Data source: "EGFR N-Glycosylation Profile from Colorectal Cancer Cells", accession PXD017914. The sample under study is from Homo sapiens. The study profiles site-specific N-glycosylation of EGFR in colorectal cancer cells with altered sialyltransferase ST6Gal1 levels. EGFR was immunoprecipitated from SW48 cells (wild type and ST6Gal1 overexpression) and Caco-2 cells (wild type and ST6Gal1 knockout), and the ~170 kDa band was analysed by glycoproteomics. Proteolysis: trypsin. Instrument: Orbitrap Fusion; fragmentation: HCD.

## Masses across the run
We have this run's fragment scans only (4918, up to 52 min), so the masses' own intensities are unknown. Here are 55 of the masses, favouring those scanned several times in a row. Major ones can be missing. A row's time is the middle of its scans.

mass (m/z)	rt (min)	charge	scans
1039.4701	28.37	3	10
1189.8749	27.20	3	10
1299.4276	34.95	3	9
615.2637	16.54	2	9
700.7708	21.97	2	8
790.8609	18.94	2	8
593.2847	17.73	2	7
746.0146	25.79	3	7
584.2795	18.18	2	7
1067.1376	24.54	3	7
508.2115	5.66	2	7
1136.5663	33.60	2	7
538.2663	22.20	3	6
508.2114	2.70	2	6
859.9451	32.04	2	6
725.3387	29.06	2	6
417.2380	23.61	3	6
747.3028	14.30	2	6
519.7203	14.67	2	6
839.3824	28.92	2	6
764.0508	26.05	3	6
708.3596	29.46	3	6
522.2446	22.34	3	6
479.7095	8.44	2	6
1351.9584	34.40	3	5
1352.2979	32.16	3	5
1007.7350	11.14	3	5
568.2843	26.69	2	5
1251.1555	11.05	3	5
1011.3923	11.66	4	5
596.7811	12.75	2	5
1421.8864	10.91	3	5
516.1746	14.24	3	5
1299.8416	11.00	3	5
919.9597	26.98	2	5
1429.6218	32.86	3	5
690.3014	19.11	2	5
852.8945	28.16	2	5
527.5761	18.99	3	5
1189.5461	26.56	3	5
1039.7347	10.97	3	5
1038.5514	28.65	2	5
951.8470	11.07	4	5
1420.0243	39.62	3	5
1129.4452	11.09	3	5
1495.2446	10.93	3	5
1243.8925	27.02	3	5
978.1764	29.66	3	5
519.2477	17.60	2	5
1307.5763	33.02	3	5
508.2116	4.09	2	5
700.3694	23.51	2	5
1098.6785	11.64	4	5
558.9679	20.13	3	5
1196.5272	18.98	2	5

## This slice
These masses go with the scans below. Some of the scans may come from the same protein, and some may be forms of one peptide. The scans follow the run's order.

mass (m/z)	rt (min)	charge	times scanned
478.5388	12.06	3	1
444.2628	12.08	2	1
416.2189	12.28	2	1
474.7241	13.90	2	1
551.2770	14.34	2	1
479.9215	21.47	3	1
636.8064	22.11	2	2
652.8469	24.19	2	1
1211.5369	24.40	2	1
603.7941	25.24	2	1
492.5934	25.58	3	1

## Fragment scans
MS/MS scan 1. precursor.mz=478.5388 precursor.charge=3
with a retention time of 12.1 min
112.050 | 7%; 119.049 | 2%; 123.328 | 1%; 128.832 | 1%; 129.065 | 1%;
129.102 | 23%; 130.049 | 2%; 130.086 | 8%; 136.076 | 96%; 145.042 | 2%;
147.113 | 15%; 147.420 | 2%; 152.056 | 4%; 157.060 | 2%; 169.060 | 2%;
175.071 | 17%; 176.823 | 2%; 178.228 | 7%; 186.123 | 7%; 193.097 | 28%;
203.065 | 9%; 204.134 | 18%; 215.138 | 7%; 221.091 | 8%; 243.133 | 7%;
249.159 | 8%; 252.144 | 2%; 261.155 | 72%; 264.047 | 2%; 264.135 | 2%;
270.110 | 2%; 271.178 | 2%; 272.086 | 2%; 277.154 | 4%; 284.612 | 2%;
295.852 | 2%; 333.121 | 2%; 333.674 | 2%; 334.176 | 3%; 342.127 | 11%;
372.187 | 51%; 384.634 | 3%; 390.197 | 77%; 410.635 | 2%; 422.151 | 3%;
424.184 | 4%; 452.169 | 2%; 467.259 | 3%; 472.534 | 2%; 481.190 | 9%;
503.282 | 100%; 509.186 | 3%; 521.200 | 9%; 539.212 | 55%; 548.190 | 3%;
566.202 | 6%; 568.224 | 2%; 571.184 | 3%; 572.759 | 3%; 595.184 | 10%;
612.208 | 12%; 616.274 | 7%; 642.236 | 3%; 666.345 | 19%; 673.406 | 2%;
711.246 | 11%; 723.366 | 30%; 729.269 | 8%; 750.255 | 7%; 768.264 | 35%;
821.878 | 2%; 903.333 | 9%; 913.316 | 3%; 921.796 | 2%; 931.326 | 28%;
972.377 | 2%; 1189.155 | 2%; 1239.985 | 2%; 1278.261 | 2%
Match: SNMFC(cam)AGYLEGGK (confidence 90%)
Annotation: 129.065: internal-AG; 129.102: y1-H2O+; 130.086: y1-NH3+; 136.076: Imm-Y; 147.113: y1+; 186.123: y2-H2O+; 193.097: internal-GY-CO; 204.134: y2+; 215.138: internal-LE-CO; 221.091: internal-GY; 243.133: internal-LE; 249.159: internal-YL-CO; 252.144: y5++; 261.155: y3+; 277.154: internal-YL; 333.121: b3+; 333.674: y6++; 334.176: internal-GYL; 372.187: y4-H2O+; 390.197: y4+; 503.282: y5+; 666.345: y6+; 723.366: y7+

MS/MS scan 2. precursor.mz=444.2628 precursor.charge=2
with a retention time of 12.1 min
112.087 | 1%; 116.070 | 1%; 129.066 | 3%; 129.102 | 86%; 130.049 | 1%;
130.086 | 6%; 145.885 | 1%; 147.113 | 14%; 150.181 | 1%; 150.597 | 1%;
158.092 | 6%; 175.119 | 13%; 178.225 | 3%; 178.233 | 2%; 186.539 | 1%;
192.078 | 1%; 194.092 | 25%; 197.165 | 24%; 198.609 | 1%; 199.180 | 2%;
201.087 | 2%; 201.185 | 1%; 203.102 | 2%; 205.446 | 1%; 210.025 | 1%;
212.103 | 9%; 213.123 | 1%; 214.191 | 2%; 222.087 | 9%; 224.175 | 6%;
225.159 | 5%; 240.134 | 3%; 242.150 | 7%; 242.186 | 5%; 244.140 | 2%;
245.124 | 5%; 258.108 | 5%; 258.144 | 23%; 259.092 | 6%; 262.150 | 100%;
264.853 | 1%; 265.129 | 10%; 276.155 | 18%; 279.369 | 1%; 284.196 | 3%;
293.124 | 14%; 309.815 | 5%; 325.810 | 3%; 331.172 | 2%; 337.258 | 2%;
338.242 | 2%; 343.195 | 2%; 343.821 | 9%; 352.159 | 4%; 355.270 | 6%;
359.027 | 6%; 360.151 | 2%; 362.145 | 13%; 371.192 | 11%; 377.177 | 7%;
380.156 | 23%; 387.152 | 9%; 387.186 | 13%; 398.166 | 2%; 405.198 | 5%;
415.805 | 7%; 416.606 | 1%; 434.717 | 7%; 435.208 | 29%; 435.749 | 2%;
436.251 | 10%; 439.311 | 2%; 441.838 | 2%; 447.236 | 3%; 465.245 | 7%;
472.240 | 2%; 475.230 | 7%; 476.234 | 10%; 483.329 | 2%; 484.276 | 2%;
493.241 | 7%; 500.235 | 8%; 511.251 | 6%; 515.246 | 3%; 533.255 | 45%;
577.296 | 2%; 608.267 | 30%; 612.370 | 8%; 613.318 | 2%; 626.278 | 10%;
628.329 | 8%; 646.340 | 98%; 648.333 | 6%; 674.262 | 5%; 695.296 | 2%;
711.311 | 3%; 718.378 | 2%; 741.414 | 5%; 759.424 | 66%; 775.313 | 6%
Match: KLLEQEK (confidence 45%); else KIIEQEK (confidence 45%)
Mass alone cannot separate the I and L versions.
Annotation for the first candidate: 129.102: y1-H2O+; 130.086: y1-NH3+; 147.113: y1+; 214.191: a2+; 224.175: b2-H2O+; 225.159: b2-NH3+; 242.186: b2+; 258.144: y2-H2O+; 276.155: y2+; 337.258: b3-H2O+; 338.242: b3-NH3+; 355.270: b3+; 371.192: internal-LEQ; 387.152: internal-EQE; 387.186: y3-NH3+; 435.749: precursor-NH3++; 484.276: internal-LLEQ; 500.235: internal-LEQE; 515.246: y4-H2O+; 533.255: y4+; 612.370: b5+; 628.329: y5-H2O+; 646.340: y5+; 741.414: b6+; 759.424: y6+

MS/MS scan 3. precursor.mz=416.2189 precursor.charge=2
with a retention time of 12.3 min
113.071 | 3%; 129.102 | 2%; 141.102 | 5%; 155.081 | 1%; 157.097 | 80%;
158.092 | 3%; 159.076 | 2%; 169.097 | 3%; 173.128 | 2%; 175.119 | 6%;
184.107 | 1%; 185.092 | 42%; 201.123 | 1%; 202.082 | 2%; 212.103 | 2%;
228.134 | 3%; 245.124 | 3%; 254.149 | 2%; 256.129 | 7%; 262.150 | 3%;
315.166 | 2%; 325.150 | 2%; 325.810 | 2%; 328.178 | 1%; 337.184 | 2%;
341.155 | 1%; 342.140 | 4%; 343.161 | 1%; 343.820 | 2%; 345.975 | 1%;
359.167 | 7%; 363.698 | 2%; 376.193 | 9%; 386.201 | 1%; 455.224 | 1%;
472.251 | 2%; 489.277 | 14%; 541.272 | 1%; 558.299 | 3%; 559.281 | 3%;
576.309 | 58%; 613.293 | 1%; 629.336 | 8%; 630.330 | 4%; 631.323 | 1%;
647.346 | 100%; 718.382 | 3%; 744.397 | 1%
Match: (+26)-SAASLNSR (confidence 80%); else anything else (confidence 20%)
Annotation: 157.097: a2+; 158.092: y1-NH3+; 159.076: internal-AS; 173.128: internal-SL-CO; 175.119: y1+; 185.092: b2+; 201.123: internal-SL; 202.082: internal-NS; 228.134: a3+; 245.124: y2-NH3+; 256.129: b3+; 262.150: y2+; 315.166: a4+; 325.150: b4-H2O+; 343.161: b4+; 359.167: y3-NH3+; 376.193: y3+; 386.201: internal-ASLN; 472.251: y4-NH3+; 489.277: y4+; 558.299: y5-H2O+; 559.281: y5-NH3+; 576.309: y5+; 629.336: y6-H2O+; 647.346: y6+; 718.382: y7+

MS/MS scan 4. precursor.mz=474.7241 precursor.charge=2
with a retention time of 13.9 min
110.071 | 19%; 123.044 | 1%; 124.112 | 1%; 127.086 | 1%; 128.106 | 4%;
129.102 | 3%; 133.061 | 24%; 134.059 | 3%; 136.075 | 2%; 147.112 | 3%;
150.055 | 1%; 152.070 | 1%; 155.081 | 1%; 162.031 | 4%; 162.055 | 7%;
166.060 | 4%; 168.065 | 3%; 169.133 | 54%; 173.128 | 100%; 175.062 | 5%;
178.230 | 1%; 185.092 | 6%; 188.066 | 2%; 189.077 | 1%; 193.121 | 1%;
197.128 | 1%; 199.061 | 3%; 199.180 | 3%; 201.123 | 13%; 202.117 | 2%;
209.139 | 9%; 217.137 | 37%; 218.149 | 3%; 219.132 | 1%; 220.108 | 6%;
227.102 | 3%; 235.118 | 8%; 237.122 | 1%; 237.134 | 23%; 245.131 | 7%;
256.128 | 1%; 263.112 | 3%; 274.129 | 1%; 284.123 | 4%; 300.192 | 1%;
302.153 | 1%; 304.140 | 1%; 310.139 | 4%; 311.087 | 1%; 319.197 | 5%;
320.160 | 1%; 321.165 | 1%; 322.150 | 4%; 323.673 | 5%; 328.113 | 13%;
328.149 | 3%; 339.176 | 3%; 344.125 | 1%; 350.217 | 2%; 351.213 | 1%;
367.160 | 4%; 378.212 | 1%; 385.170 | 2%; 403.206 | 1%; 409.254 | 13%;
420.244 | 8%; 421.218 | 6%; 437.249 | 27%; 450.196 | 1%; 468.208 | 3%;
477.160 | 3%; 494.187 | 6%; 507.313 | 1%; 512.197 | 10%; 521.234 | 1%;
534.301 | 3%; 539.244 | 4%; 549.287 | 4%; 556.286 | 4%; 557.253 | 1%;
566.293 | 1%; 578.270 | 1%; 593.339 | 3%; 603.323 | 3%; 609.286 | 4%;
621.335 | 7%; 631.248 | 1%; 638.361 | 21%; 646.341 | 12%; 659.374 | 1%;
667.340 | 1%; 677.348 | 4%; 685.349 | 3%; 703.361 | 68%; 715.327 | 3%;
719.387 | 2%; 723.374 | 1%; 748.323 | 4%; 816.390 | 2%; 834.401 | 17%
Match: unidentified

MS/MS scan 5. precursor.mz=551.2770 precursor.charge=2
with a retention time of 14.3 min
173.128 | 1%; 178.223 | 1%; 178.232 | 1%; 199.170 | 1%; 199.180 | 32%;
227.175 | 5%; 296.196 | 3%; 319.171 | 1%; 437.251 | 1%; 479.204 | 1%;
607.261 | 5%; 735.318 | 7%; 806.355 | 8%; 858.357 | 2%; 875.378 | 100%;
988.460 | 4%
Match: no confident match

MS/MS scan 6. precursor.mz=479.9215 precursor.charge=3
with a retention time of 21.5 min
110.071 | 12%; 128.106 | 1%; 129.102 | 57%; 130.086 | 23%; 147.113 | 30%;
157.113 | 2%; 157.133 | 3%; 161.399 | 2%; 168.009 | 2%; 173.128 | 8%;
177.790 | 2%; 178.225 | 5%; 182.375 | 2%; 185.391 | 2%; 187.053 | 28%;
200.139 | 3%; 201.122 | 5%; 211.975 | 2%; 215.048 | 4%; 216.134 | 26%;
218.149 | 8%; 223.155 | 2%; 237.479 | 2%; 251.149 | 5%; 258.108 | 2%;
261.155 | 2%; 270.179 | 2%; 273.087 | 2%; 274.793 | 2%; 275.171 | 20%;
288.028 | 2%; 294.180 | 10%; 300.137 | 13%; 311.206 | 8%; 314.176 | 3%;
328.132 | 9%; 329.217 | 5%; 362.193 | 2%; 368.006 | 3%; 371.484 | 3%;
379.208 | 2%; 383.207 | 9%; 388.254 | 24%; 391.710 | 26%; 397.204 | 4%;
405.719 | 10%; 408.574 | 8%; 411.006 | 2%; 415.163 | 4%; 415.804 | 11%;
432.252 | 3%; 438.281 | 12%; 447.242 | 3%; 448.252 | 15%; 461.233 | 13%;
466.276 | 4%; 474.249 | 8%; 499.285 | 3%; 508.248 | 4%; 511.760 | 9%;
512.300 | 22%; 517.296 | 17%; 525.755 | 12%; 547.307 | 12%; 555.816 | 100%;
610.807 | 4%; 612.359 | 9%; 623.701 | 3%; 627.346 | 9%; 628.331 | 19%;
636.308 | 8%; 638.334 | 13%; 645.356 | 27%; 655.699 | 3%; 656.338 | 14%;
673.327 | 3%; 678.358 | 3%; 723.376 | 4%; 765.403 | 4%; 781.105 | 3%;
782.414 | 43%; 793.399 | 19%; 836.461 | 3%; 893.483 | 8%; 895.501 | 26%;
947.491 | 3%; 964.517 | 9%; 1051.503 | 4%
Match: C(pyrocam)AISKLHQELGAK (confidence 75%); else anything else (confidence 25%)
Annotation: 110.071: Imm-H; 129.102: y1-H2O+; 130.086: y1-NH3+; 147.113: y1+; 187.053: a2+; 200.139: y2-H2O+; 201.122: y2-NH3+; 215.048: b2+; 216.134: internal-SK; 218.149: y2+; 223.155: internal-LH-CO; 251.149: internal-LH; 258.108: internal-QE; 275.171: y3+; 300.137: a3+; 311.206: internal-ISK-H2O; 314.176: y6-H2O++; 328.132: b3+; 329.217: internal-ISK; 379.208: internal-LHQ; 388.254: y4+; 391.710: y7++; 397.204: b7++; 408.574: y11+++; 415.163: b4+; 432.252: y12+++; 448.252: y8++; 461.233: b8++; 466.276: internal-SKLH; 474.249: precursor-NH3+++; 499.285: y5-H2O+; 508.248: internal-LHQE; 512.300: y9++; 517.296: y5+; 525.755: b9++; 547.307: y10-NH3++; 555.816: y10++; 610.807: b11++; 612.359: y11++; 627.346: y6-H2O+; 628.331: y6-NH3+; 638.334: b6-H2O+; 645.356: y6+; 656.338: b6+; 765.403: a7+; 782.414: y7+; 793.399: b7+; 895.501: y8+

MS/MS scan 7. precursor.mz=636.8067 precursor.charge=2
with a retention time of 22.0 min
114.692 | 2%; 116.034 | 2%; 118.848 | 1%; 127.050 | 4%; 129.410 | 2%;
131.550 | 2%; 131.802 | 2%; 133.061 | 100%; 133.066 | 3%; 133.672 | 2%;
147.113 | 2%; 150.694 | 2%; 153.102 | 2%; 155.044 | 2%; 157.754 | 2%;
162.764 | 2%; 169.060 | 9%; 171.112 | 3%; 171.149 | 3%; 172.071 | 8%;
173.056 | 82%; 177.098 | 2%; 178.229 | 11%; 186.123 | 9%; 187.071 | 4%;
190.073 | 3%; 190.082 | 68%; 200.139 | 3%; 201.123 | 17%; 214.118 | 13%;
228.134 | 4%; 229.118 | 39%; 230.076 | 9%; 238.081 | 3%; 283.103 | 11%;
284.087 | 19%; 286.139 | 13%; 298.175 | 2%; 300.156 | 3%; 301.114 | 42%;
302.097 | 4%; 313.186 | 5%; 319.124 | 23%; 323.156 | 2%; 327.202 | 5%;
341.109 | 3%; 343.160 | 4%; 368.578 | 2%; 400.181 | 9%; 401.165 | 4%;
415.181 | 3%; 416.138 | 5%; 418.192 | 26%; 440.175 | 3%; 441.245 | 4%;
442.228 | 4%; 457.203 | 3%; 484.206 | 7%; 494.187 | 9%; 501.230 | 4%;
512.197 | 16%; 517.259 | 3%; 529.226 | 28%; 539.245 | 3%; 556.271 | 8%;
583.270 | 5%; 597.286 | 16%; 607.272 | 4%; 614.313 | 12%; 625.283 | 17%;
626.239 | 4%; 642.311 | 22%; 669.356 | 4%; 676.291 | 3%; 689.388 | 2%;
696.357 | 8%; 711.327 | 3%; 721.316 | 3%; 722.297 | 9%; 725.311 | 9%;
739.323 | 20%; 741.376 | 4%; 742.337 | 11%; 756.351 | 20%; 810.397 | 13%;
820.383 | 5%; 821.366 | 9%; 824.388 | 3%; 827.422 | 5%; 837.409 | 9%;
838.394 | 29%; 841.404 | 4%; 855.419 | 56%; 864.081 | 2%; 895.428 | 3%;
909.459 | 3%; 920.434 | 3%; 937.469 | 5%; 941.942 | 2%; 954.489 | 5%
Match: LGEDNINVVEGN (confidence 99%)
Annotation: 116.034: y1-NH3+; 133.061: y1+; 153.102: b2-H2O+; 169.060: internal-GE-H2O; 171.112: b2+; 172.071: y2-H2O+; 173.056: y2-NH3+; 186.123: internal-NV-CO; 187.071: internal-GE; 190.082: y2+; 200.139: internal-NI-CO; 201.123: internal-VE-CO; 214.118: internal-NV; 228.134: internal-NI; 229.118: internal-VE; 230.076: internal-DN; 286.139: internal-VEG; 300.156: b3+; 301.114: y3-H2O+; 302.097: y3-NH3+; 313.186: internal-NVV; 319.124: y3+; 327.202: internal-INV; 343.160: internal-DNI; 400.181: y4-H2O+; 401.165: y4-NH3+; 415.181: b4+; 416.138: internal-GEDN; 418.192: y4+; 441.245: internal-NINV; 442.228: internal-NVVE; 457.203: internal-DNIN; 501.230: a5+; 512.197: b5-NH3+; 517.259: y5+; 529.226: b5+; 614.313: a6+; 625.283: b6-NH3+; 642.311: b6+; 739.323: b7-NH3+; 756.351: b7+; 827.422: a8+; 837.409: b8-H2O+; 838.394: b8-NH3+; 841.404: y8-NH3+; 855.419: b8+; 937.469: b9-NH3+; 954.489: b9+

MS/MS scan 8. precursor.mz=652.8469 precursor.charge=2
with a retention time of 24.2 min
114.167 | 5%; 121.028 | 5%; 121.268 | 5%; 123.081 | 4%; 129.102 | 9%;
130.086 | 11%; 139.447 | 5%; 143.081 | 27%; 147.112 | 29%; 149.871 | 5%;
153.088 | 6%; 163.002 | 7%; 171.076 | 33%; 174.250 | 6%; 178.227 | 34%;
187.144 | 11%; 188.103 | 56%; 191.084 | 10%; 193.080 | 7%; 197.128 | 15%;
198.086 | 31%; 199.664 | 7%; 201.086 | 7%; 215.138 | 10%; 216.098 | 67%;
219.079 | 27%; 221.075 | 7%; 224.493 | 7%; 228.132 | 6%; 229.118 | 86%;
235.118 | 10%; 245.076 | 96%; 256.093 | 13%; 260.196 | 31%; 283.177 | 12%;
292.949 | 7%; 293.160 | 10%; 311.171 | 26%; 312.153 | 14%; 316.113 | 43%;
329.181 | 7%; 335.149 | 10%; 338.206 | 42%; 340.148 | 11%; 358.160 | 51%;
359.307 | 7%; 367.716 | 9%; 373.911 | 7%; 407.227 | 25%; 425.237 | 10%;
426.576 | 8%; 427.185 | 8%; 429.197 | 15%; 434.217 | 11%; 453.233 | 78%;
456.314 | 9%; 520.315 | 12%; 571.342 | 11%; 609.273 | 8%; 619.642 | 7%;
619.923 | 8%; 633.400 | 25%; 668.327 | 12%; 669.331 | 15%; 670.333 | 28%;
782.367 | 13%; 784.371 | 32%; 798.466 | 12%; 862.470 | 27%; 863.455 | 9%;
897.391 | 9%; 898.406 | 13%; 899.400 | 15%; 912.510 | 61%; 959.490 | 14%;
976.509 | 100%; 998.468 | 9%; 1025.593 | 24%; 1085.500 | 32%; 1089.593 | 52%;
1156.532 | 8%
Match: NTLNNDIM(ox)LIK (confidence 99%)
Annotation: 129.102: y1-H2O+; 130.086: y1-NH3+; 147.112: y1+; 188.103: a2+; 198.086: b2-H2O+; 216.098: b2+; 260.196: y2+; 311.171: b3-H2O+; 312.153: b3-NH3+; 329.181: b3+; 456.314: y4-CH4SO+; 520.315: y4+; 633.400: y5+; 798.466: y7-CH4SO+; 862.470: y7+; 912.510: y8-CH4SO+; 959.490: y8-NH3+; 976.509: y8+; 1025.593: y9-CH4SO+; 1089.593: y9+

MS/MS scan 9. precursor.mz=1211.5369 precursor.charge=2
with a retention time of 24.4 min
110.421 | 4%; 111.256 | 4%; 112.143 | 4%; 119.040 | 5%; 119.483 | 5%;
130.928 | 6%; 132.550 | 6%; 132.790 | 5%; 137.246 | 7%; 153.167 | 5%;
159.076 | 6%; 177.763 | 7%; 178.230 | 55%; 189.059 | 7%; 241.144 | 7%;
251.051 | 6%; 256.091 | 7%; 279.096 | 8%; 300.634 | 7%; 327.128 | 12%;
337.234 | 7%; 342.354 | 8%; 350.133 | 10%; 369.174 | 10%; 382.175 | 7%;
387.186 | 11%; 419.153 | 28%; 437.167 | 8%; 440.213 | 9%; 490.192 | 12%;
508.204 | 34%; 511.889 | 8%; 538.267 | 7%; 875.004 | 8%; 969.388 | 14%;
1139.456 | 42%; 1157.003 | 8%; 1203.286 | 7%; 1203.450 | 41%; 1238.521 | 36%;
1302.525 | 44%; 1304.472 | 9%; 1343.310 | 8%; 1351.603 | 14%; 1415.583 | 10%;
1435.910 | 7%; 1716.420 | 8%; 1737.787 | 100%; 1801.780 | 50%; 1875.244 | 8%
Match: SAYDALPSTTIVSM(ox)AC(cam)C(cam)ASGSTR (confidence 90%)
Annotation: 159.076: b2+; 350.133: internal-AYD; 387.186: internal-PSTT; 419.153: b4-H2O+; 437.167: b4+; 490.192: b5-H2O+; 508.204: b5+; 969.388: y9+; 1139.456: y11-CH4SO+; 1203.450: y11+; 1238.521: y12-CH4SO+; 1302.525: y12+; 1351.603: y13-CH4SO+; 1415.583: y13+; 1737.787: y17-CH4SO+; 1801.780: y17+

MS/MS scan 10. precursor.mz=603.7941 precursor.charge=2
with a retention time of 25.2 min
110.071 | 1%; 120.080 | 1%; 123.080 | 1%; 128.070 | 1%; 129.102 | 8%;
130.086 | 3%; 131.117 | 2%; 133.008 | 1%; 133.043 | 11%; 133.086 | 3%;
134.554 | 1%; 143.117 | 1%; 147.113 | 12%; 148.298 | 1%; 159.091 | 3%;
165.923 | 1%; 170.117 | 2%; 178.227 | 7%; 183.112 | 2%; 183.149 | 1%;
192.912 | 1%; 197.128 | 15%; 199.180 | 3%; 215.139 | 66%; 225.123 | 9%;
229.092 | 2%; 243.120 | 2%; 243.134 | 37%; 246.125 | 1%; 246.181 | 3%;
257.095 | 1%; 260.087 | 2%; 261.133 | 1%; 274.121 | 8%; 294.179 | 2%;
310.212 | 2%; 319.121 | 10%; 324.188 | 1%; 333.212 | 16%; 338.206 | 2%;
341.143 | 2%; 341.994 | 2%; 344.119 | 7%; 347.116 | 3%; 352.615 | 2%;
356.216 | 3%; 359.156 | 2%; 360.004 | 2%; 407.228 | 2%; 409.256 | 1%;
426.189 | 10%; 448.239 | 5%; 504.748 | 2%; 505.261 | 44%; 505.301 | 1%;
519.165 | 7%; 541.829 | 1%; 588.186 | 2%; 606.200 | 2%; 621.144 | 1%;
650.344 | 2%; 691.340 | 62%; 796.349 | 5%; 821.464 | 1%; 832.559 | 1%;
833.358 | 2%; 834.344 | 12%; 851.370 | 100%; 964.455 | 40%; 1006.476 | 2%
Match: ELIC(cam)WGDSVK (confidence 99%)
Annotation: 129.102: y1-H2O+; 130.086: y1-NH3+; 133.043: Imm-C(cam); 147.113: y1+; 159.091: Imm-W; 215.139: a2+; 225.123: b2-H2O+; 243.134: b2+; 246.125: internal-IC(cam)-CO; 246.181: y2+; 260.087: internal-GDS; 274.121: internal-IC(cam); 319.121: internal-C(cam)W-CO; 333.212: y3+; 338.206: b3-H2O+; 347.116: internal-C(cam)W; 356.216: b3+; 359.156: internal-GDSV; 426.189: y7++; 448.239: y4+; 505.261: y5+; 519.165: internal-C(cam)WGD; 691.340: y6+; 833.358: y7-H2O+; 834.344: y7-NH3+; 851.370: y7+; 964.455: y8+

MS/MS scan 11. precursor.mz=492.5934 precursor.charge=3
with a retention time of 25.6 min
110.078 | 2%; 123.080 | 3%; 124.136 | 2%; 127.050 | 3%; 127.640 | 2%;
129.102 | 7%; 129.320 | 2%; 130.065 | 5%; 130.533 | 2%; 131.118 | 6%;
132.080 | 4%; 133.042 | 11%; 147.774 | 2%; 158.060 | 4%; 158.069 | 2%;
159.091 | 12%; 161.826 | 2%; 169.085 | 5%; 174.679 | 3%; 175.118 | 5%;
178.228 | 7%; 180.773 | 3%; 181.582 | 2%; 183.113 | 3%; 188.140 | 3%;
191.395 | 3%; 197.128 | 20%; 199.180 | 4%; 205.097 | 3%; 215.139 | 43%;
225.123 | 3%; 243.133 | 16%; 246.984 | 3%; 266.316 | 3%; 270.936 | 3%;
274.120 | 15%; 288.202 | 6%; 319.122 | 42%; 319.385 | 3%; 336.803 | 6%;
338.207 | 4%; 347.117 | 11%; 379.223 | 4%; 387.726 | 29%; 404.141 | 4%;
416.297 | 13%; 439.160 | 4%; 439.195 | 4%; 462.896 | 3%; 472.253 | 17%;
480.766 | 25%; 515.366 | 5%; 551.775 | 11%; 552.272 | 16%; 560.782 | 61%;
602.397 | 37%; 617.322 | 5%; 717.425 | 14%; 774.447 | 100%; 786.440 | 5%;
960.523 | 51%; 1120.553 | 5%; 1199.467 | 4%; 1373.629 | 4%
Against scan 10, the neutral mass is about 269.18 Da heavier. The peaks in common include that scan's b2+. Moved by the same mass: scan 10's y1+ to 416.297 (y3+ here), y2+ to 515.366 (y4+ here), y3+ to 602.397 (y5+ here), y4+ to 717.425 (y6+ here), y5+ to 774.447 (y7+ here).
Match: ELIC(cam)WGDSVKLR (confidence 99%)
Annotation: 133.042: Imm-C(cam); 159.091: Imm-W; 175.118: y1+; 215.139: a2+; 225.123: b2-H2O+; 243.133: b2+; 274.120: internal-IC(cam); 288.202: y2+; 319.122: internal-C(cam)W-CO; 338.207: b3-H2O+; 347.117: internal-C(cam)W; 387.726: y7++; 416.297: y3+; 472.253: y8-NH3++; 480.766: y8++; 515.366: y4+; 551.775: y9-H2O++; 552.272: y9-NH3++; 560.782: y9++; 602.397: y5+; 617.322: y10++; 717.425: y6+; 774.447: y7+; 960.523: y8+; 1120.553: y9+

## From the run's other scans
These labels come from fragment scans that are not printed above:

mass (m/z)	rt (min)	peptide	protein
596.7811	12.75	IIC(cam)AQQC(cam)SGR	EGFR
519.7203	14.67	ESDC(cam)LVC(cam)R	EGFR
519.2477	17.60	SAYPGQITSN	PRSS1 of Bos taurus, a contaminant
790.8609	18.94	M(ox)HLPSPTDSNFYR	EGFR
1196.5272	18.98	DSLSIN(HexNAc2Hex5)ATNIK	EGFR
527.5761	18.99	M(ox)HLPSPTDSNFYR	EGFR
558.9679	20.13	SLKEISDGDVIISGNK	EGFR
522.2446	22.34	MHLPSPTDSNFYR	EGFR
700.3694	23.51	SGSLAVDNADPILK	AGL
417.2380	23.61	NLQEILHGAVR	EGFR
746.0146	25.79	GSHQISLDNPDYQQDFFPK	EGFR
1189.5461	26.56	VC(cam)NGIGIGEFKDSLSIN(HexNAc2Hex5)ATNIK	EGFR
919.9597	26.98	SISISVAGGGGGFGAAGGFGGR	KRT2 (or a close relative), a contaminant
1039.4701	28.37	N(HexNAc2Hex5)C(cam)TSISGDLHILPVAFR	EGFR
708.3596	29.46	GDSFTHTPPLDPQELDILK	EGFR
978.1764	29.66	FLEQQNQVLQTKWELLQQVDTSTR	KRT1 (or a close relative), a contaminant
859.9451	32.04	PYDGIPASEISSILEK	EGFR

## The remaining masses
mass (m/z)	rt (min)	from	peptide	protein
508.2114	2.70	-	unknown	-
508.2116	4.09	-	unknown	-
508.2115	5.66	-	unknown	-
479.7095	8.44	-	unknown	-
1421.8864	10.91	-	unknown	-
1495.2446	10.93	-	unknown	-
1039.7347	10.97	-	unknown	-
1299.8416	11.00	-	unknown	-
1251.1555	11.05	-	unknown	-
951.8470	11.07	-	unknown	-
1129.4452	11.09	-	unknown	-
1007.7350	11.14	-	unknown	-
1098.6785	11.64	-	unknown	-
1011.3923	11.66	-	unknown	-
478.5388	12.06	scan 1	SNMFC(cam)AGYLEGGK	PRSS1 of Bos taurus, a contaminant
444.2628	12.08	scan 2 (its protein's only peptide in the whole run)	KLLEQEK (I or L uncertain)	EIF2AK1 (or a close relative) (rests on one peptide)
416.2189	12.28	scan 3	(+26)-SAASLNSR (uncertain)	PRSS1 of Bos taurus, a contaminant, if the peptide is right
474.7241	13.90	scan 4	unknown	-
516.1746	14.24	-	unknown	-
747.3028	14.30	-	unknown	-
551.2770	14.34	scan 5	unknown	-
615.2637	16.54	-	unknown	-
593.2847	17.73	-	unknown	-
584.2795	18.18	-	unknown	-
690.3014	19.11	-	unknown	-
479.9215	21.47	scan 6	C(pyrocam)AISKLHQELGAK (uncertain)	AGL, if the peptide is right
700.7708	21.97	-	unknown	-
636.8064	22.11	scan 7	LGEDNINVVEGN	PRSS1 of Bos taurus, a contaminant
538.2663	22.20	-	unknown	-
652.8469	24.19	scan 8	NTLNNDIM(ox)LIK	PRSS1 of Bos taurus, a contaminant
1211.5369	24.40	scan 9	SAYDALPSTTIVSM(ox)AC(cam)C(cam)ASGSTR	AGL
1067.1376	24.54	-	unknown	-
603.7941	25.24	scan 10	ELIC(cam)WGDSVK	AGL
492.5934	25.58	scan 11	ELIC(cam)WGDSVKLR	AGL
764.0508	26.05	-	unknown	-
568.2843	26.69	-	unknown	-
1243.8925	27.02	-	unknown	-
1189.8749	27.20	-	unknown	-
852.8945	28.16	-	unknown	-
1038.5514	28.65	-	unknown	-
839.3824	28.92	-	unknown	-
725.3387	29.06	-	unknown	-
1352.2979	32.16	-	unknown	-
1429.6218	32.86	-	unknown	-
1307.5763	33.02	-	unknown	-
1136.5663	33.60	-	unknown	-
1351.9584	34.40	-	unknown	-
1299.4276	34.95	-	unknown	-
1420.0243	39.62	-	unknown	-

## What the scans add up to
- Scans 1, 7 and 8: 3 peptides of Serine protease 1 (PRSS1, P00760, Bos taurus), a common contaminant. These scans cover residues 73-84, 102-112 and 181-193 of its 246 residues. Scan 3 may belong here too.
- Scans 9, 10 and 11: 3 peptides of Glycogen debranching enzyme (AGL, P35573). These scans cover residues 483-494 and 636-658 of its 1532 residues. Scan 6 may belong here too.